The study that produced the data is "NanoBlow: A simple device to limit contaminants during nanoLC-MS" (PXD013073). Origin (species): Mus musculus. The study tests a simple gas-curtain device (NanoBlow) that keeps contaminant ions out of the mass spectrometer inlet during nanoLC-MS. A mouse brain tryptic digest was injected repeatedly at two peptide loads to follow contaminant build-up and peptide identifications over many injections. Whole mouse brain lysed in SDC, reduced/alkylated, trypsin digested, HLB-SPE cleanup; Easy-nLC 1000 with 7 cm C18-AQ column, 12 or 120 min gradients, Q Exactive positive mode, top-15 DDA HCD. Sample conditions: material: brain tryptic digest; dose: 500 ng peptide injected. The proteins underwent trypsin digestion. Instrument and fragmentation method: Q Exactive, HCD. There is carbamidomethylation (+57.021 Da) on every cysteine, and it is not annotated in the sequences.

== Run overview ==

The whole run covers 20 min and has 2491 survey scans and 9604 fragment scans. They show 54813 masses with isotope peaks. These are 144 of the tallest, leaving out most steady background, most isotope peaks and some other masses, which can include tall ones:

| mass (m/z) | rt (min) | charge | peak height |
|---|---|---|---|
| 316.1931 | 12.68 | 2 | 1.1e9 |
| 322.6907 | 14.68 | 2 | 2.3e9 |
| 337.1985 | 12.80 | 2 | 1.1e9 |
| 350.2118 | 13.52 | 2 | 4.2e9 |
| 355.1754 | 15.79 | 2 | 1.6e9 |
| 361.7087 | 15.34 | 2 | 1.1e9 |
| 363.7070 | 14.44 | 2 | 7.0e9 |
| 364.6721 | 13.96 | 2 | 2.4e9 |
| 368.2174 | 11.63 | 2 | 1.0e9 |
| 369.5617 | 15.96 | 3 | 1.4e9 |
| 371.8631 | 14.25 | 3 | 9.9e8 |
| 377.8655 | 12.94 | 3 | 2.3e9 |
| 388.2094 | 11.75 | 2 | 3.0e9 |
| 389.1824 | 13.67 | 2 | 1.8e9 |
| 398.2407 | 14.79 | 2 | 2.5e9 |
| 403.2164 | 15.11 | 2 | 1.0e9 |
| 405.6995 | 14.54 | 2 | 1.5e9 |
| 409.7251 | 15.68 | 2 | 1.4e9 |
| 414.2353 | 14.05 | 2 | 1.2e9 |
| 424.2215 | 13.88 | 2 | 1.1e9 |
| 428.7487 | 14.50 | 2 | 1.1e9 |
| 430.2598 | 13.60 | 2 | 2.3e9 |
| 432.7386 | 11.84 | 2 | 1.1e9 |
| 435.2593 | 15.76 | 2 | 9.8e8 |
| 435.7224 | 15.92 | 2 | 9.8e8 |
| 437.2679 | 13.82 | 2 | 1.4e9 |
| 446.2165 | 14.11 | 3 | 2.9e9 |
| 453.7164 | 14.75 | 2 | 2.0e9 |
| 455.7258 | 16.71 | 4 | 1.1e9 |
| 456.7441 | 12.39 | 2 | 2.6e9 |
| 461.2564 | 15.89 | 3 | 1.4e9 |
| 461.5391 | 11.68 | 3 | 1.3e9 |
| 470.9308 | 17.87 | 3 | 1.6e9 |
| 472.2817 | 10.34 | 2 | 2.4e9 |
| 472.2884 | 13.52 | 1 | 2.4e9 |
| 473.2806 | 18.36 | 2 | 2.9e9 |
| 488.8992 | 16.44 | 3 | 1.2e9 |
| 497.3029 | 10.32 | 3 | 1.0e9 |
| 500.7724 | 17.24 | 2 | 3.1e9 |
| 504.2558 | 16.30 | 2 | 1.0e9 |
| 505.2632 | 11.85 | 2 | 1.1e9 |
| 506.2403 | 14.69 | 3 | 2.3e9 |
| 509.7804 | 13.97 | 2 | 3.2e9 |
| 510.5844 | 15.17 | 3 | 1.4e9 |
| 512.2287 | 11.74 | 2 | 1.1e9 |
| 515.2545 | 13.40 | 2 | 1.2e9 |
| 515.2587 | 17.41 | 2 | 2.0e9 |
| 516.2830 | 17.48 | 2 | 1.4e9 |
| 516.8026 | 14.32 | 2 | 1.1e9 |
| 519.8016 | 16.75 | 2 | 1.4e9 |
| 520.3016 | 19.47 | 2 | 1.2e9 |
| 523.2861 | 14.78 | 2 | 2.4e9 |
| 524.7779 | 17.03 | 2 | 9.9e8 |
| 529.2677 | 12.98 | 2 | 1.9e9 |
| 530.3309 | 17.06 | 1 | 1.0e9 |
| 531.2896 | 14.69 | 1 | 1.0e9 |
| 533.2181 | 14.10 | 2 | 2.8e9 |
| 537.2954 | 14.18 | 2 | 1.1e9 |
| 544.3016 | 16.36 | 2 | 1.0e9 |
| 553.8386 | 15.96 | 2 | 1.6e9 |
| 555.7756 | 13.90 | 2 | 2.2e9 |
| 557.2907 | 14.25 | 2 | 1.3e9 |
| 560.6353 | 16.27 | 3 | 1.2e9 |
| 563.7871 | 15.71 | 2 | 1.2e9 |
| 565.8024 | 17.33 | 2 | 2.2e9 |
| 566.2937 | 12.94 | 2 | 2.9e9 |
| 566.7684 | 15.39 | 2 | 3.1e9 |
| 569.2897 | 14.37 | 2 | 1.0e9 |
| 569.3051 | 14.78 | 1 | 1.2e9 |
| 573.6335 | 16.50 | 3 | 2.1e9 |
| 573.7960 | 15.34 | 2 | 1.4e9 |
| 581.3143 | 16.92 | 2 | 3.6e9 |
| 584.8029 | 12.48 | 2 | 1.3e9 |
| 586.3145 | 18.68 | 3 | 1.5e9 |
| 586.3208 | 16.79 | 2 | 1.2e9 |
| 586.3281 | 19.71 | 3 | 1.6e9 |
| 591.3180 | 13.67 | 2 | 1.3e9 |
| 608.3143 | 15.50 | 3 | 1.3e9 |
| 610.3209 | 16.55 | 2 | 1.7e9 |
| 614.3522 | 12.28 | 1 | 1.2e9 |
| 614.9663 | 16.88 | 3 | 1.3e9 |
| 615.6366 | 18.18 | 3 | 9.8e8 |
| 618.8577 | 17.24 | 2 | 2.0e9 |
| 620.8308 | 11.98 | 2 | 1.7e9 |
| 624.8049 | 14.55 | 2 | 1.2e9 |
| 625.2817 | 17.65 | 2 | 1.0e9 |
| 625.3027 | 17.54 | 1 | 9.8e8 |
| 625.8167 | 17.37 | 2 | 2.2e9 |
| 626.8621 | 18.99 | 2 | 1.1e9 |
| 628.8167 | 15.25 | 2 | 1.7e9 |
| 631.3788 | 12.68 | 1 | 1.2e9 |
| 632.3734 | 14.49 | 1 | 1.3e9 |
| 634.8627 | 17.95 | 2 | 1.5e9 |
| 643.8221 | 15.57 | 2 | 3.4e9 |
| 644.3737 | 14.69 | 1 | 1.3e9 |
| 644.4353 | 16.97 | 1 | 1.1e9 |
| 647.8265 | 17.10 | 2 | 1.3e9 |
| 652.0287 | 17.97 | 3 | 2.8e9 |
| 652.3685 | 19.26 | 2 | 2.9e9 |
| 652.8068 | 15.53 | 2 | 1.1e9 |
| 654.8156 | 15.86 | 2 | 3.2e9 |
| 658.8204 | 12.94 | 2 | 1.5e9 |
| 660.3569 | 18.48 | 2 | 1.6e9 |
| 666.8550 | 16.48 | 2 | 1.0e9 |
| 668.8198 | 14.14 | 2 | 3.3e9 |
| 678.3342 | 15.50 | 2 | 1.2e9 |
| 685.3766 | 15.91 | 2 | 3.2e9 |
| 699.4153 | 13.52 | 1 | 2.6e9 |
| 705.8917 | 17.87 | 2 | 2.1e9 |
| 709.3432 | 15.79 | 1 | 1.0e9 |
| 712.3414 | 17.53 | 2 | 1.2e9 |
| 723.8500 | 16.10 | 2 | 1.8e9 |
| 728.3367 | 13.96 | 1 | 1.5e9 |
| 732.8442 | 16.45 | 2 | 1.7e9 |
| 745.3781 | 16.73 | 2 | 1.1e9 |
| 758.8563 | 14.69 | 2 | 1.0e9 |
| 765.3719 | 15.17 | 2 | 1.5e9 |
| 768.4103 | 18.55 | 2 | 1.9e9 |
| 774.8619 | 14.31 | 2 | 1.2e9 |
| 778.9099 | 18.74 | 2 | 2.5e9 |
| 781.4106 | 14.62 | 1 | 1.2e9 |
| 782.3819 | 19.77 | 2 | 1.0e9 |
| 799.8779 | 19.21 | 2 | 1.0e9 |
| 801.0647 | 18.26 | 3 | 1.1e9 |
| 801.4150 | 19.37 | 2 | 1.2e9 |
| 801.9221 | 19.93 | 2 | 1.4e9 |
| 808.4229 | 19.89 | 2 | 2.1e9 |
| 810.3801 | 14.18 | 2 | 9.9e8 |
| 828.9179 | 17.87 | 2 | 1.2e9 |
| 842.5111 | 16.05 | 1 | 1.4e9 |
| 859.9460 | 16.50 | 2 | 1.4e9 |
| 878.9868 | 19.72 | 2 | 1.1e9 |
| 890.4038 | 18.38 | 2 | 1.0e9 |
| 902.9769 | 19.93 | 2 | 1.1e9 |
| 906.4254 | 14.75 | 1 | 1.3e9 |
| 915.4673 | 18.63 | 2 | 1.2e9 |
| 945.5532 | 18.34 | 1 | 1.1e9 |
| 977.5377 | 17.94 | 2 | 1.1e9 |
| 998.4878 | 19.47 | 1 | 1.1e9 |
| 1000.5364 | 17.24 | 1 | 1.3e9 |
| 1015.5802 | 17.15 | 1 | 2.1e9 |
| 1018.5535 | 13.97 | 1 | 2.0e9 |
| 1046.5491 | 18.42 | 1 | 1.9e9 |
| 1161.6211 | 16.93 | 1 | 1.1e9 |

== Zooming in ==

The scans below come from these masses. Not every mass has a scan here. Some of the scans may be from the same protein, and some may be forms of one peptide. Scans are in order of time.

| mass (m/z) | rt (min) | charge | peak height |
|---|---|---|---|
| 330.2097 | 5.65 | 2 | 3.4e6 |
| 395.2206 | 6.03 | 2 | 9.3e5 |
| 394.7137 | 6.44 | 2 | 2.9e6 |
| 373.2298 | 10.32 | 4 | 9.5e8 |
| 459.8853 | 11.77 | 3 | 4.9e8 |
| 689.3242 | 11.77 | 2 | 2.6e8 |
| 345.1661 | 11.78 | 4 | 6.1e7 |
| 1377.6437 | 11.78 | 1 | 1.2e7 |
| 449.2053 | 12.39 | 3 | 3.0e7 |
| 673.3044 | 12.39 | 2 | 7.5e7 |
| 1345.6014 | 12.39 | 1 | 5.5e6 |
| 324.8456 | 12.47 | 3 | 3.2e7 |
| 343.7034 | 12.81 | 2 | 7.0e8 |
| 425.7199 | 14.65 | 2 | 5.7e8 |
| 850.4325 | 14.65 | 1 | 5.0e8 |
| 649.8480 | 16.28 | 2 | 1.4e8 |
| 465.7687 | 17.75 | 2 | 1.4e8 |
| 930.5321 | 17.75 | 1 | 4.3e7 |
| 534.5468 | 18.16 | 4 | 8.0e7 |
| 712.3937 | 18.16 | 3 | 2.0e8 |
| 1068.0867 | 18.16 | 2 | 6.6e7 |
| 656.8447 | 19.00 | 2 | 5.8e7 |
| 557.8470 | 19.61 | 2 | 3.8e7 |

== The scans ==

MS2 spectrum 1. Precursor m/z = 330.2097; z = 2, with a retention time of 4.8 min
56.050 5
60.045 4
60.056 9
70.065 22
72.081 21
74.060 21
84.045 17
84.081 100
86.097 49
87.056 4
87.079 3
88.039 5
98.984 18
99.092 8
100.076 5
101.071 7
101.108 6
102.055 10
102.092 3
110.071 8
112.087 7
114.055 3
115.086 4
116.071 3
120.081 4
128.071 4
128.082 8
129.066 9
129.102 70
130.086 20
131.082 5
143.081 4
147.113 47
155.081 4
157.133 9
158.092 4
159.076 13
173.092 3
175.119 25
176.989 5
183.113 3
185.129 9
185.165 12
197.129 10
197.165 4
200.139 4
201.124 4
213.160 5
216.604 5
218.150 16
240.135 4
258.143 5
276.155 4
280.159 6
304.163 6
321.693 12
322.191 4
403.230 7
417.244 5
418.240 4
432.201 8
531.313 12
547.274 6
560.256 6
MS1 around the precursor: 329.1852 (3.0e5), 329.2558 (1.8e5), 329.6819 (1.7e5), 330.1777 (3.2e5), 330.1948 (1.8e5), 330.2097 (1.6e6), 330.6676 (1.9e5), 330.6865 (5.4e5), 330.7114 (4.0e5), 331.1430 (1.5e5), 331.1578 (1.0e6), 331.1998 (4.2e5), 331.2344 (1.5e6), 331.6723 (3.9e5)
Assignments: none made
Putative peptide: none found

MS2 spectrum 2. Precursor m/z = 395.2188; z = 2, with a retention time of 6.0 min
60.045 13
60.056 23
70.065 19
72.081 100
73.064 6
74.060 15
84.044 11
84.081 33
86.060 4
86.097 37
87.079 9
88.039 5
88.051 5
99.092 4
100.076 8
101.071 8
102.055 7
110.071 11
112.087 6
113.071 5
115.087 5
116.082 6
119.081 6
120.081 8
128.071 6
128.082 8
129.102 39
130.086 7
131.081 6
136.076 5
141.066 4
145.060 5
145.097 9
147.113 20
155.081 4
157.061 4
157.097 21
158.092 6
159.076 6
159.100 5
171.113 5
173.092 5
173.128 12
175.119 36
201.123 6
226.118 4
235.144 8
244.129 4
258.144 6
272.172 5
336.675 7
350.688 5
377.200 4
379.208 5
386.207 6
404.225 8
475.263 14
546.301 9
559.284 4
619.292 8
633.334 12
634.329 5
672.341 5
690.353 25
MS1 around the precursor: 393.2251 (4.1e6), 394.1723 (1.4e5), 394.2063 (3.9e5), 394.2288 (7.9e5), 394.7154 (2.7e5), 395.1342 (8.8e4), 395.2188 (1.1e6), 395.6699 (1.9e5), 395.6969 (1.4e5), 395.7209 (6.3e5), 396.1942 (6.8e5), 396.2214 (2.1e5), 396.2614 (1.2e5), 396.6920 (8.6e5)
Assignments: y1 175.119; y3 404.225; y4 475.263; y5 546.301; y6 633.334; y7 690.353; b2 157.097; b3 244.129; b5 386.207; y1-17 158.092; y7-18 672.341; y7-18^2 336.675; b3-18 226.118; a2 129.102; internal SA-28 131.081; internal SA-18 141.066; internal GS 145.060; internal SA 159.076; immonium S 60.045; immonium V 72.081; immonium T 74.060; immonium Q-17 84.044; immonium Q 101.071; immonium R-17 112.087
Putative peptide: VGSAAQTR
ID confidence: probable, 90%
Other contenders: none

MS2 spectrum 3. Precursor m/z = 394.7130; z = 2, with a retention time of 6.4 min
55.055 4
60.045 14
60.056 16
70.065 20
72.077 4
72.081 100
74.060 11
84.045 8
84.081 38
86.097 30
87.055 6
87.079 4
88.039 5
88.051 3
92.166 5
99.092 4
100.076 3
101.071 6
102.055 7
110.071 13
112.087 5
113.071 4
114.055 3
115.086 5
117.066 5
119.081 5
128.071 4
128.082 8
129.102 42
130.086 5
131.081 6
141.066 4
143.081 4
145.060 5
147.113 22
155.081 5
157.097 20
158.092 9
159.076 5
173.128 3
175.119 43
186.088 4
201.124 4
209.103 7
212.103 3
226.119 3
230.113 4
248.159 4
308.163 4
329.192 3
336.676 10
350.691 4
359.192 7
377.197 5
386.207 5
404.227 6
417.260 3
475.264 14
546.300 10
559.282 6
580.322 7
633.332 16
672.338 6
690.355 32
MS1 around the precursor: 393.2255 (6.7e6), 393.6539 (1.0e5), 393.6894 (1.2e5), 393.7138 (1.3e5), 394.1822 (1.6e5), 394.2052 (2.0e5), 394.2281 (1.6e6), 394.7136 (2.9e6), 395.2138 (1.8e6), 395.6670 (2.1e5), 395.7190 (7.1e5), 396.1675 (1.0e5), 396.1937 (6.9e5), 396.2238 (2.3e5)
Assignments: y1 147.113; y5 559.282; b3 359.192; y1-18 129.102; y1-17 130.086; immonium P 70.065; immonium T 74.060; immonium E-18 84.045; immonium K-17 84.081; immonium E 102.055
Putative peptide: KTEEPGK
ID confidence: possible, 55%
Other contenders: PGSRAGSR as its M+1 isotope [unlikely, 5%]
More than one sequence is compatible with the scan.
Apparently also in the isolation window: VGSAAQTR [z=2] - b2 157.097; y1 175.119; y3 404.227; y4 475.264; y5 546.300; y6 633.332; y7 690.355

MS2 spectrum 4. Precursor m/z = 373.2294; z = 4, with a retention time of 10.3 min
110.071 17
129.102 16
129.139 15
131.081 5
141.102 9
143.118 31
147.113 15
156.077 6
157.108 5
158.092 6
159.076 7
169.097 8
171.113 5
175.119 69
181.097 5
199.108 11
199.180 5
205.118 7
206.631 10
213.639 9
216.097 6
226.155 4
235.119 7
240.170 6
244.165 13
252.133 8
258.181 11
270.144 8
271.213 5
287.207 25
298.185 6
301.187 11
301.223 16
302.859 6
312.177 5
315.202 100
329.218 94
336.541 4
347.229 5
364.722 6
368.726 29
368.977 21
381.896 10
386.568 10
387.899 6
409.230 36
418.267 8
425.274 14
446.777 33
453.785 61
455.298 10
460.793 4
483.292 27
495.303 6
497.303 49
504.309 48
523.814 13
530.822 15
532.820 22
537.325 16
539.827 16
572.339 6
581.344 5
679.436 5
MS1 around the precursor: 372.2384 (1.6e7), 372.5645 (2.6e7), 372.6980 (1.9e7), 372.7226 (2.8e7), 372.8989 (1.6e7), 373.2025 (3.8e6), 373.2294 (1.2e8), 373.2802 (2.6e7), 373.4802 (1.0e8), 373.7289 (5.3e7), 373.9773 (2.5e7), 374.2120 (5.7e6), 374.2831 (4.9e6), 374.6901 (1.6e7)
Assignments: none made
Putative peptide: no peptide assigned

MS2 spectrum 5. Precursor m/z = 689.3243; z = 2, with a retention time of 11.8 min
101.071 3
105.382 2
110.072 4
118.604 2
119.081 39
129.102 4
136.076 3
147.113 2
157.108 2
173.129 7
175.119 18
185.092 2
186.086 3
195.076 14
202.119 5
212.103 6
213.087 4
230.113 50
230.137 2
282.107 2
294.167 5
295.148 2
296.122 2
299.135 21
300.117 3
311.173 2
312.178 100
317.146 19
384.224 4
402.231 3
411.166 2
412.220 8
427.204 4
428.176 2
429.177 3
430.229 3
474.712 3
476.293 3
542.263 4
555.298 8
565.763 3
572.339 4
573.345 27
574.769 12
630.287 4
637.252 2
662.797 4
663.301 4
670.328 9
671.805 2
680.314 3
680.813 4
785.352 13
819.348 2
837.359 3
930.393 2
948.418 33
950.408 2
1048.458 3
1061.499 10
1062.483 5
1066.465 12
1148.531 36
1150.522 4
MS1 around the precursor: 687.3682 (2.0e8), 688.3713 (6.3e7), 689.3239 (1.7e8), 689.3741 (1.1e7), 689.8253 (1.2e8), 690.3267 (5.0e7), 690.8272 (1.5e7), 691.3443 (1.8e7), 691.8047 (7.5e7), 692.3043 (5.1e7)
Assignments: y1 175.119; y2 312.178; y3 427.204; y4 555.298; y5 670.328; y6 785.352; y7 948.418; y7^2 474.712; y8 1061.499; y9 1148.531; y9^2 574.769; b2 230.113; b3 317.146; b4 430.229; b9 1066.465; y1-18 157.108; y2-18 294.167; y2-17 295.148; y9-18^2 565.763; y10-17^2 630.287; b2-18 212.103; b2-17 213.087; b3-18 299.135; b3-17 300.117; b4-18 412.220; b9-18 1048.458; a2 202.119; a4 402.231; precursor-18^2 680.314; precursor-17^2 680.813; immonium Q 101.071; immonium H 110.072; immonium Y 136.076
Putative peptide: TQSIYDDKN(+0.98)HR
ID confidence: confident, 99%
Other contenders: none

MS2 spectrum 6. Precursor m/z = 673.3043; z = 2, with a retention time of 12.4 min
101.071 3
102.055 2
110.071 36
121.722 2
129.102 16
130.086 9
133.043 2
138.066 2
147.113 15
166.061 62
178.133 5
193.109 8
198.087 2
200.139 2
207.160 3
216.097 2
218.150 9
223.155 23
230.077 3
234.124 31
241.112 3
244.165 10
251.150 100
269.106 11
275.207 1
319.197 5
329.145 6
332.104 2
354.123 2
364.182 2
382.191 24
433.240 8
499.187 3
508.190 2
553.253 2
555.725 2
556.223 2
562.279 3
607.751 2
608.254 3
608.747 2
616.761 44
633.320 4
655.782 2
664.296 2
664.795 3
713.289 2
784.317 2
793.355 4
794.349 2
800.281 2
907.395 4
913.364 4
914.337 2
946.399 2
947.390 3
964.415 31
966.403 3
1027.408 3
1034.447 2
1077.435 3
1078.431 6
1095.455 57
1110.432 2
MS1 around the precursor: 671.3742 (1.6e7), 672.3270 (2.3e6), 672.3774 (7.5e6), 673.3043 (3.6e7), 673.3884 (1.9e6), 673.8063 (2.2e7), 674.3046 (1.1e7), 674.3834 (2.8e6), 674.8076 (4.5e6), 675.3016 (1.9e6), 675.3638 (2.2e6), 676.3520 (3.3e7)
Assignments: y1 147.113; y2 218.150; y3 319.197; y4 433.240; y5 562.279; y6 633.320; y7 793.355; y8 907.395; y9 964.415; y10 1095.455; y11^2 616.761; b2 251.150; b3 382.191; b5 553.253; b6 713.289; b7 784.317; b8 913.364; b9 1027.408; y1-18 129.102; y1-17 130.086; y2-18 200.139; y9-18 946.399; y9-17 947.390; y10-18 1077.435; y10-17 1078.431; y11-18^2 607.751; b3-18 364.182; b10-18^2 555.725; b10-17^2 556.223; a2 223.155; precursor-18^2 664.296; precursor-17^2 664.795; internal NT-18 198.087; internal NT 216.097; internal HM-28 241.112; internal HM 269.106; internal GNC 332.104; immonium E 102.055; immonium H 110.071; immonium C(cam) 133.043
Putative peptide: IHMGNCAENTAK
ID confidence: confident, 99%
Other contenders: none

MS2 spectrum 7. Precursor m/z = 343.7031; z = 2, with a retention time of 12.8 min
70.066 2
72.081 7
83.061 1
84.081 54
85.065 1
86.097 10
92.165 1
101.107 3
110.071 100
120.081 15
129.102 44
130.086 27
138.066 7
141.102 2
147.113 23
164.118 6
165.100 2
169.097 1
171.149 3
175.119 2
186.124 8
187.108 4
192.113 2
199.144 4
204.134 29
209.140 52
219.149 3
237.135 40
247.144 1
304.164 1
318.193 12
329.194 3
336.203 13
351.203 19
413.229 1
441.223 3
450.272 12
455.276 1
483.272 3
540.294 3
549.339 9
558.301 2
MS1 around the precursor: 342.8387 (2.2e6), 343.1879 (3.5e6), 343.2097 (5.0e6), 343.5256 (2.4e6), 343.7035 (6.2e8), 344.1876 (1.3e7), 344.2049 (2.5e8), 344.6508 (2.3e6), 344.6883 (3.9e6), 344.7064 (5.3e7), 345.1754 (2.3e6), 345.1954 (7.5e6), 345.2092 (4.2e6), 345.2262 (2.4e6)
Assignments: y1 147.113; y2 204.134; b3 329.194; b5 483.272; b6 540.294; y1-18 129.102; y1-17 130.086; y2-18 186.124; y2-17 187.108; a5 455.276; immonium P 70.066; immonium K-17 84.081; immonium K 101.107
Putative peptide: TARGPGK
ID confidence: unlikely, 25%
Other contenders: TAGRPGK [unlikely, 15%]
Two adjacent residues could be the other way round.

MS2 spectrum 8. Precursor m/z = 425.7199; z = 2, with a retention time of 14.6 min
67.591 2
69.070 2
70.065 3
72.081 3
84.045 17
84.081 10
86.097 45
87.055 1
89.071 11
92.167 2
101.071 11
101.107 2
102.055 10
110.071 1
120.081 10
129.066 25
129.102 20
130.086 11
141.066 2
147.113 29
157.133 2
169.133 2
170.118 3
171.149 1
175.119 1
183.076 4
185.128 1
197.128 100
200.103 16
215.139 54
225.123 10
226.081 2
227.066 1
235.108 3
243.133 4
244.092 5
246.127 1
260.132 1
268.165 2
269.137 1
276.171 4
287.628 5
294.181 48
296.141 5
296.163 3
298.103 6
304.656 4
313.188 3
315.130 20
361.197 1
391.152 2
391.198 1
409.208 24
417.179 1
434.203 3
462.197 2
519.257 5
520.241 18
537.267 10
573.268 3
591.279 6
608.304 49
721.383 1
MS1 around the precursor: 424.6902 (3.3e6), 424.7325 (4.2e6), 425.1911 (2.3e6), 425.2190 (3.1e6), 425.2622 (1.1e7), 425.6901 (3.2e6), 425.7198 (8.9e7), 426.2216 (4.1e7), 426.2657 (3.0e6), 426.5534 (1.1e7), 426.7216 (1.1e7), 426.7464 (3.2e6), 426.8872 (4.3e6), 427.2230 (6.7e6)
Assignments: y1 147.113; y2 294.181; y3 409.208; y4 537.267; y4^2 269.137; y5 608.304; y5^2 304.656; y6 721.383; y6^2 361.197; b2 243.133; y1-18 129.102; y1-17 130.086; y2-18 276.171; y3-18 391.198; y4-18 519.257; y4-17 520.241; y4-18^2 260.132; y5-17 591.279; y5-17^2 296.141; b2-18 225.123; b3-18 296.163; a1 102.055; a2 215.139; internal IA-28 157.133; internal IA 185.128; internal AQ 200.103; internal QD 244.092; internal IAQ 313.188; internal AQD 315.130; internal AQDF 462.197; immonium E-18 84.045; immonium K-17 84.081; immonium L/I 86.097; immonium Q 101.071; immonium K 101.107; immonium F 120.081
Putative peptide: EIAQDFK
ID confidence: confident, 99%
Other contenders: none

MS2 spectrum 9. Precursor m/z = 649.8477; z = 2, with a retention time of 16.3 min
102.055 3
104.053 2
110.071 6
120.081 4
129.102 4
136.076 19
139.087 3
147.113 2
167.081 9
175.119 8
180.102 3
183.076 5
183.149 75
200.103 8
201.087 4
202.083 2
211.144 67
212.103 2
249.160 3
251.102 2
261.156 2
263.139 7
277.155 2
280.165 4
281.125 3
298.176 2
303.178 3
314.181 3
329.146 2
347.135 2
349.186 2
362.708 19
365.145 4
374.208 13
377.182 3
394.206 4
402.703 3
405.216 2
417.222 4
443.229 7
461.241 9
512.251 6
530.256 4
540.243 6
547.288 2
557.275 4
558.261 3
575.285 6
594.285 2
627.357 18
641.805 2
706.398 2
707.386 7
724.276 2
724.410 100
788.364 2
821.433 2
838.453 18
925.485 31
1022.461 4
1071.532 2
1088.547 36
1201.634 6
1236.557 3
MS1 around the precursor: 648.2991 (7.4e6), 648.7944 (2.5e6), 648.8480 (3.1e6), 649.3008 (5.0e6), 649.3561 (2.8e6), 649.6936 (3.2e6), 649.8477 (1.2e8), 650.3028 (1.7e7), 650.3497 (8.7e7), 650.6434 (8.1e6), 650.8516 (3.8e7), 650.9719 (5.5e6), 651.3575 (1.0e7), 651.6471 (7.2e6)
Assignments: y1 175.119; y3 303.178; y4 417.222; y6 627.357; y6^2 314.181; y7 724.410; y7^2 362.708; y8 838.453; y9 925.485; y10 1088.547; y11 1201.634; b2 211.144; b3 374.208; b4 461.241; b5 575.285; y7-17 707.386; y8-17 821.433; b4-18 443.229; b5-18 557.275; b5-17 558.261; a2 183.149; a5 547.288; internal SN 202.083; internal NP 212.103; internal LY-28 249.160; internal YS 251.102; internal LY 277.155; internal YSN-18 347.135; internal YSN 365.145; immonium Y 136.076
Putative peptide: PLYSNPPLNGAR
ID confidence: confident, 99%
Other contenders: none

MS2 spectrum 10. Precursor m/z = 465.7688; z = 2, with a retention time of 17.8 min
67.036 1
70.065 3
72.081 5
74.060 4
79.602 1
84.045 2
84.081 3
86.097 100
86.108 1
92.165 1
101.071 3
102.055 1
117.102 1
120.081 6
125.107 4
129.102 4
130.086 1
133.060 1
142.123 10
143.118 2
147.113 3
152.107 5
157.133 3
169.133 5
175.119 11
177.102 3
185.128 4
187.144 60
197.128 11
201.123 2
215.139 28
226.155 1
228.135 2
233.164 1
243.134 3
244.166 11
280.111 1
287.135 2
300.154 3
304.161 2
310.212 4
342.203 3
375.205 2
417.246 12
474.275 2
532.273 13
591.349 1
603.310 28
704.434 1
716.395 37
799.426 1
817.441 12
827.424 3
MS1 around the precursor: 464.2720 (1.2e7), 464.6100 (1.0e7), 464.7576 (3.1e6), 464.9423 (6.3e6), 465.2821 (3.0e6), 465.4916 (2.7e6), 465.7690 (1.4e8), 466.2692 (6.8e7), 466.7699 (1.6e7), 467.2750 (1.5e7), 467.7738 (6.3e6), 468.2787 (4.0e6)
Assignments: y1 175.119; y2 304.161; y3 417.246; y4 532.273; y5 603.310; y6 716.395; y7 817.441; b2 215.139; y2-17 287.135; y7-18 799.426; b2-18 197.128; b3-18 310.212; a2 187.144; internal LA-28 157.133; internal LA 185.128; internal IE 243.134; internal LAD 300.154; immonium T 74.060; immonium E-18 84.045; immonium L/I 86.097; immonium E 102.055
Putative peptide: LTLADIER
ID confidence: probable, 90%
Other contenders: none

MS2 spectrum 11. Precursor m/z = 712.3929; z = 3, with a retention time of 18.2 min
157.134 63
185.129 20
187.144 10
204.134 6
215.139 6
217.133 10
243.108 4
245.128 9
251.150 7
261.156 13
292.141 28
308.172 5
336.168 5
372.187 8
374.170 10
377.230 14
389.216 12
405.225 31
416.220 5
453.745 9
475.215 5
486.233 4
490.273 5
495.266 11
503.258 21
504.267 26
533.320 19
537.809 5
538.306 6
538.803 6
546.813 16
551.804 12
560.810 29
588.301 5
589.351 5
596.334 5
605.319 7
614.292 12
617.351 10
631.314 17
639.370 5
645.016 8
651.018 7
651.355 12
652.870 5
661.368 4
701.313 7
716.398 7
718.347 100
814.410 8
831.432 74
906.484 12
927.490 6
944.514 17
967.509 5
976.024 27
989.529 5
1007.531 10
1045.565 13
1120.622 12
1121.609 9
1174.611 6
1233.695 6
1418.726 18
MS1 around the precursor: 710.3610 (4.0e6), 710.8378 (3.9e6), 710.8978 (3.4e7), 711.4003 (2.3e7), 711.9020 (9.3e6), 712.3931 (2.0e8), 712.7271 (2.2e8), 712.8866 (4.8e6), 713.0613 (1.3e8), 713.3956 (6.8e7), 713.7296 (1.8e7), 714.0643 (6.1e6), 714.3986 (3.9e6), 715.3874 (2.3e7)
Assignments: y2 204.134; y3 261.156; y4 389.216; y5 503.258; y6 631.314; y7 718.347; y8 831.432; y8^2 416.220; y9 944.514; y10 1045.565; y11 1174.611; y13 1418.726; y17^2 927.490; y18^2 976.024; y18^3 651.018; b2 185.129; b6 589.351; b11^2 596.334; b12^2 652.870; y4-17 372.187; y5-17 486.233; y6-17 614.292; y7-17 701.313; y8-17 814.410; y18-17^2 967.509; a2 157.134; internal TL-28 187.144; internal TL 215.139; internal PF-28 217.133; internal QN 243.108; internal PF 245.128; internal HL 251.150; internal PGH 292.141; internal GHL 308.172; internal PFE 374.170; internal LPGH 405.225; internal PFET 475.215; internal PGHLK 533.320; internal PFETL 588.301; y18^3 iso1 651.355
Putative peptide: ALPGHLKPFETLLSQNQGGK
ID confidence: confident, 99%
Other contenders: none

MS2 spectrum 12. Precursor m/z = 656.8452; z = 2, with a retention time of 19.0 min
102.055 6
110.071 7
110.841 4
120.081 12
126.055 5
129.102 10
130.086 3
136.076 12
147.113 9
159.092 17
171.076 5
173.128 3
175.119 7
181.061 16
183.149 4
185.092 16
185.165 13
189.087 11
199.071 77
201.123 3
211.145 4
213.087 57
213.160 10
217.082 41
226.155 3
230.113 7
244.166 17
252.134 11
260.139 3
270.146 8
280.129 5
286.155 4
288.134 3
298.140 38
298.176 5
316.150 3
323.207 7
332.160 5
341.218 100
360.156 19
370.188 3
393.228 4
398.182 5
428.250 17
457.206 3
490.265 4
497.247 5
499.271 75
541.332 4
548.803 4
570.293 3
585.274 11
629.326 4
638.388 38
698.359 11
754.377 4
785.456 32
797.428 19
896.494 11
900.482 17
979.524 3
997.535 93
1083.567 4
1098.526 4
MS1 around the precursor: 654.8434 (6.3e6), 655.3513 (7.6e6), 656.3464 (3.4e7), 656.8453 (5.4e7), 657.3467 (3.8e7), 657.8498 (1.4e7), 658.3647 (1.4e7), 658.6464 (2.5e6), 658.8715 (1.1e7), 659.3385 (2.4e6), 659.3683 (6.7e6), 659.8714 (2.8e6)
Assignments: y1 147.113; y2 244.166; y3 341.218; y4 428.250; y5 541.332; y6 638.388; y7 785.456; y7^2 393.228; y8 900.482; y9 997.535; y9^2 499.271; y10^2 548.803; b2 217.082; b3 316.150; y1-18 129.102; y1-17 130.086; y2-18 226.155; y3-18 323.207; y9-18 979.524; y9-18^2 490.265; b2-18 199.071; b3-18 298.140; a1 102.055; a2 189.087; internal LS-28 173.128; internal PL-28 183.149; internal SP 185.092; internal LS 201.123; internal PL 211.145; internal PD 213.087; internal PLS 298.176; internal PDF 360.156; internal PDFP 457.206; internal PDFPL 570.293; immonium F 120.081
Putative peptide: ESVPDFPLSPPK
ID confidence: confident, 99%
Other contenders: none

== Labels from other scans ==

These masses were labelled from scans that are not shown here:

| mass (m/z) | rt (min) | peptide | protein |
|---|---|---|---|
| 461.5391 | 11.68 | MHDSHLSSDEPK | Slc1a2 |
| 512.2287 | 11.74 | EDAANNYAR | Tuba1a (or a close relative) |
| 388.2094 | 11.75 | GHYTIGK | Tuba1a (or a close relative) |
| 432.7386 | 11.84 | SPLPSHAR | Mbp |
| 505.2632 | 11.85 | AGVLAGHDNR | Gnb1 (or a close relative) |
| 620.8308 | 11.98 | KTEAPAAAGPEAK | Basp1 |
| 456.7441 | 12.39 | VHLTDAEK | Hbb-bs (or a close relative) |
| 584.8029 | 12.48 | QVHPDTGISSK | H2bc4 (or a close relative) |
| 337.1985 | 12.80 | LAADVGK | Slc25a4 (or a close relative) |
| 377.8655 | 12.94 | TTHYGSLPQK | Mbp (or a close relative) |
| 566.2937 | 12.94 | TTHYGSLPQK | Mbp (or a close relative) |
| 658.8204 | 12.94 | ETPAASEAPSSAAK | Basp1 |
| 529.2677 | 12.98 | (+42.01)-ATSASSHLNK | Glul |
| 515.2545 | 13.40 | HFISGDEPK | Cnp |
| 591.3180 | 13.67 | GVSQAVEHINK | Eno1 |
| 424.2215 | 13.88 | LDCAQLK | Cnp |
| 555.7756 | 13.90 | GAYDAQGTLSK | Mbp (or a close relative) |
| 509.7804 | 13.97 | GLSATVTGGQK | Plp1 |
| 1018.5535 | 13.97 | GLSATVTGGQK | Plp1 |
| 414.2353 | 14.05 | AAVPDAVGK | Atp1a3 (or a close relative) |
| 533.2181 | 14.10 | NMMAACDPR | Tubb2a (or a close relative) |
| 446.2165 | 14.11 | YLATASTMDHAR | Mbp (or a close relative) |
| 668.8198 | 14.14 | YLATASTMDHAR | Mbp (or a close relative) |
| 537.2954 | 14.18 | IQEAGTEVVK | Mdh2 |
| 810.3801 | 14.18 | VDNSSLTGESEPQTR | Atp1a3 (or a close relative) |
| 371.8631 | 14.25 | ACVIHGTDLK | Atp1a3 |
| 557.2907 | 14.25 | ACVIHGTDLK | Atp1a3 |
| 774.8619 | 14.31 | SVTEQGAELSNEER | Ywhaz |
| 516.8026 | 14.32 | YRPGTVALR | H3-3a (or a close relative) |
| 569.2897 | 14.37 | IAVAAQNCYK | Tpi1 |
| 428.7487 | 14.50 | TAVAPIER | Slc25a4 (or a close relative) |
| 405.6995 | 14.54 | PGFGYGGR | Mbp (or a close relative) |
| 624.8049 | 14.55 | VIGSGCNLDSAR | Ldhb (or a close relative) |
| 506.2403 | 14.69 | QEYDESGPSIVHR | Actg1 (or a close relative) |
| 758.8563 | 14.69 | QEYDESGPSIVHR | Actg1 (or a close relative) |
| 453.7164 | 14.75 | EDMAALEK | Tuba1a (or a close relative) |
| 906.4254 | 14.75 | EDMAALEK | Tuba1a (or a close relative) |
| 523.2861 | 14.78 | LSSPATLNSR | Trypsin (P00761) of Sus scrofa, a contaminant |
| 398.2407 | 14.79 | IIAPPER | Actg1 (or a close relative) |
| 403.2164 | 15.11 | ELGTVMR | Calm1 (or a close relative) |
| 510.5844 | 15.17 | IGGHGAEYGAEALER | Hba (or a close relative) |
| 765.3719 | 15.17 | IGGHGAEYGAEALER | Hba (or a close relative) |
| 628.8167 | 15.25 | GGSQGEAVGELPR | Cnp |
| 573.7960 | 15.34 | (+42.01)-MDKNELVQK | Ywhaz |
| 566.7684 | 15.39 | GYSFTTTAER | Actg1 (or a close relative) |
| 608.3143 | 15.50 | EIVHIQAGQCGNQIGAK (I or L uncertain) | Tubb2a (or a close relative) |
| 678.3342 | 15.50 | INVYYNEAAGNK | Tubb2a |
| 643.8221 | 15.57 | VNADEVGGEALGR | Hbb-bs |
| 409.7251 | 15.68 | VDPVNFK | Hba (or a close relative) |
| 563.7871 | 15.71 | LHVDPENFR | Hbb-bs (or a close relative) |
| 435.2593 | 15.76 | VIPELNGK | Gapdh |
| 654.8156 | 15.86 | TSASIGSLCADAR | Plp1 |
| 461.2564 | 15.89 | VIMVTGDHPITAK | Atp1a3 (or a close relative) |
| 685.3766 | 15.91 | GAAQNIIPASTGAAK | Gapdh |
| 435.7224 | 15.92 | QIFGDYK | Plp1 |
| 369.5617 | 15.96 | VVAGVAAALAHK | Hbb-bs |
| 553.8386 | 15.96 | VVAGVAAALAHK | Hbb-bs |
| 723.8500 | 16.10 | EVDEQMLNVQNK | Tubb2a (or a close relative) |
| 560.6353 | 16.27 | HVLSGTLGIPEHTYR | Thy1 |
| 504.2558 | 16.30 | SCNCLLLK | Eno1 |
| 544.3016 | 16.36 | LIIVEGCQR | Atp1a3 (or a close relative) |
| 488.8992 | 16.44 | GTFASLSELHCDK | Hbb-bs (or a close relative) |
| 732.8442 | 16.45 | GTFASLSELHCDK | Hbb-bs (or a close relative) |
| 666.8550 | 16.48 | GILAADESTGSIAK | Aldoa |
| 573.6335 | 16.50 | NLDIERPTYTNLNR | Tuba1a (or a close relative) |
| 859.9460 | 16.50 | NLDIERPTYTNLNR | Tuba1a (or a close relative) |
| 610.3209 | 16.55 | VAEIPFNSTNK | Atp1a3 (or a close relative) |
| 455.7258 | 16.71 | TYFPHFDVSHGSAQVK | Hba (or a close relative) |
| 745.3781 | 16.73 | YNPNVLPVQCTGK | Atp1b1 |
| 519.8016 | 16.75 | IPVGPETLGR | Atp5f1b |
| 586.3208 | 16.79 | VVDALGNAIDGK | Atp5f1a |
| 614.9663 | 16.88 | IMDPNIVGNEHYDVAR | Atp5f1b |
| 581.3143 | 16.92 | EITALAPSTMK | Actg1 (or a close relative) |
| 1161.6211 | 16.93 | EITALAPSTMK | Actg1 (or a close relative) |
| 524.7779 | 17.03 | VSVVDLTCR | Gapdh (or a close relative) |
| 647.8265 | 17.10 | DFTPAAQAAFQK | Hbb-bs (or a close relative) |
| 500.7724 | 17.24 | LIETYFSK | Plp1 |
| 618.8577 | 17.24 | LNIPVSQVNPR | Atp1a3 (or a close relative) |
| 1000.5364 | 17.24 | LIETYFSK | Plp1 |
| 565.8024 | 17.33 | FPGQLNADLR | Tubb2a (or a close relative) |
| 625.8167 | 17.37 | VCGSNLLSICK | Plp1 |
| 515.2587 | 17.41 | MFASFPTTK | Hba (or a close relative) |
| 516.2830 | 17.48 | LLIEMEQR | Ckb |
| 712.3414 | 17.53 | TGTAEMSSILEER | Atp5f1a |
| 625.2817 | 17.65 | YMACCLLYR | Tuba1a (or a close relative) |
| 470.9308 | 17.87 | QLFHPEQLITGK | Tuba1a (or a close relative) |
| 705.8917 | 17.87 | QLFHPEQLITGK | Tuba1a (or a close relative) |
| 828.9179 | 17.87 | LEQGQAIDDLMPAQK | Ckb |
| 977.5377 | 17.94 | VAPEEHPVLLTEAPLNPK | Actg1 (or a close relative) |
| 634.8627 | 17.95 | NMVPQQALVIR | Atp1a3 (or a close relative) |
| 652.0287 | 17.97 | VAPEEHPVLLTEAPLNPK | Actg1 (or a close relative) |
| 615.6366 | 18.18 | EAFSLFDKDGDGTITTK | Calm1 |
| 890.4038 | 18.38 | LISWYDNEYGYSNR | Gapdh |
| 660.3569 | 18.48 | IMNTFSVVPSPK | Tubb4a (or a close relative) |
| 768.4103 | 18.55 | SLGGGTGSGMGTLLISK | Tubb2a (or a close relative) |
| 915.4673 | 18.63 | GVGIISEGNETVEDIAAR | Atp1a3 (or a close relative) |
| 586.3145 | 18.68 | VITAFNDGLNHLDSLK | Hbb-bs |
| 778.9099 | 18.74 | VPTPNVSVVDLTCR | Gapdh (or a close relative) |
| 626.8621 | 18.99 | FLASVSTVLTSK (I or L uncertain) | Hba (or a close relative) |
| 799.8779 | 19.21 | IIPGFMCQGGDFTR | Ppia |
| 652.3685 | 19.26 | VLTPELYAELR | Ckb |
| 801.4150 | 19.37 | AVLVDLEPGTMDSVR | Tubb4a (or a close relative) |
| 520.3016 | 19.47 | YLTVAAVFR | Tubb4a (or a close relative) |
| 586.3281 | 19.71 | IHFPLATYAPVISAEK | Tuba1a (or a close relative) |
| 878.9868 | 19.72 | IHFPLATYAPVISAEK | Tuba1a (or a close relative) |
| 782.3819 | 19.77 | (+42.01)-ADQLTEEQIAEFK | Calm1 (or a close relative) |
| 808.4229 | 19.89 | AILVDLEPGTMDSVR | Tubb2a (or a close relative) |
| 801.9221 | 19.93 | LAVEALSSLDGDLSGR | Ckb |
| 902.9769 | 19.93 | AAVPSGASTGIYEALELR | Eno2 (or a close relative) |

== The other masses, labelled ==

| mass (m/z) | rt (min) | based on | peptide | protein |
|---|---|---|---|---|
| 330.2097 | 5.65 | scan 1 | no label | - |
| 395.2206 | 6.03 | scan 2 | VGSAAQTR | Atp5f1a |
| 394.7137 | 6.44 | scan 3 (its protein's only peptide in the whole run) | KTEEPGK (uncertain) | Obp2a, if the peptide is right (rests on one peptide) |
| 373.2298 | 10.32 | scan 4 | no label | - |
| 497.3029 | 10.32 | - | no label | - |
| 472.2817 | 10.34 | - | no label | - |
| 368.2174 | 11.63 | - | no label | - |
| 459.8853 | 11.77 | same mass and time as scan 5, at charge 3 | TQSIYDDKN(+0.98)HR | Slc1a2 |
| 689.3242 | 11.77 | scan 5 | TQSIYDDKN(+0.98)HR | Slc1a2 |
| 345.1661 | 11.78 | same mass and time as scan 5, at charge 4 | TQSIYDDKN(+0.98)HR | Slc1a2 |
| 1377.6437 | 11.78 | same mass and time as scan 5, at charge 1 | TQSIYDDKN(+0.98)HR | Slc1a2 |
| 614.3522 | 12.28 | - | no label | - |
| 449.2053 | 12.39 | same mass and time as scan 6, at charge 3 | IHMGNCAENTAK | Acat1 |
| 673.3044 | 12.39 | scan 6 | IHMGNCAENTAK | Acat1 |
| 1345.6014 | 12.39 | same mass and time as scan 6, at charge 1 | IHMGNCAENTAK | Acat1 |
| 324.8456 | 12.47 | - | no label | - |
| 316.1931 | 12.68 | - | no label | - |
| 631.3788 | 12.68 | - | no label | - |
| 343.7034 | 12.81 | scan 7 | TARGPGK (only a guess) | - |
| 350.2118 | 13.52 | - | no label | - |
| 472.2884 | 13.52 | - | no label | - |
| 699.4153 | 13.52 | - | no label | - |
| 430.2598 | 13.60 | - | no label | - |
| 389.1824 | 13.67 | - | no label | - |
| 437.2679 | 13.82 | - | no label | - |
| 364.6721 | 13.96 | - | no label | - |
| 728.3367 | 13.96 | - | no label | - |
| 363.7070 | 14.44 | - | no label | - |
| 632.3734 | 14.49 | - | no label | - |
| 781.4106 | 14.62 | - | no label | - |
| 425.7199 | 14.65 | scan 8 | EIAQDFK | H3-3a (or a close relative) |
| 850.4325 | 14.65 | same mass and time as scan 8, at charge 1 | EIAQDFK | H3-3a (or a close relative) |
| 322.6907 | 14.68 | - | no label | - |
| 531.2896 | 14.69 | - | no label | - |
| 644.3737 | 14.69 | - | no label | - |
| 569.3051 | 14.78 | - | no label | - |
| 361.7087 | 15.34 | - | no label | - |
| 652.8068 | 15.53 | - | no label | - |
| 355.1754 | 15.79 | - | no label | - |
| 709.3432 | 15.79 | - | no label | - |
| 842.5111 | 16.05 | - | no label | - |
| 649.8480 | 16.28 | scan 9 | PLYSNPPLNGAR | Got2 |
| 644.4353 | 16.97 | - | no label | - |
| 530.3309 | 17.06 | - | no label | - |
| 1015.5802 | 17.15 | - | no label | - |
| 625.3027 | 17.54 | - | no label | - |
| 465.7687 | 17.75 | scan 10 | LTLADIER | Slc25a12 |
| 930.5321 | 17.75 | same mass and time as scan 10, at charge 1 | LTLADIER | Slc25a12 |
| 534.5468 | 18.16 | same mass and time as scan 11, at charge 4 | ALPGHLKPFETLLSQNQGGK | Gstp1 (or a close relative) |
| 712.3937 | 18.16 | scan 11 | ALPGHLKPFETLLSQNQGGK | Gstp1 (or a close relative) |
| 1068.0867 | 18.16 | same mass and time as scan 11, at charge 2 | ALPGHLKPFETLLSQNQGGK | Gstp1 (or a close relative) |
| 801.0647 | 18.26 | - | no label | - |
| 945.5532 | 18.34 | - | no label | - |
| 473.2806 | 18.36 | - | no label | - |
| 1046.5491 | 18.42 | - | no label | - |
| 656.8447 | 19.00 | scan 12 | ESVPDFPLSPPK | Stmn1 |
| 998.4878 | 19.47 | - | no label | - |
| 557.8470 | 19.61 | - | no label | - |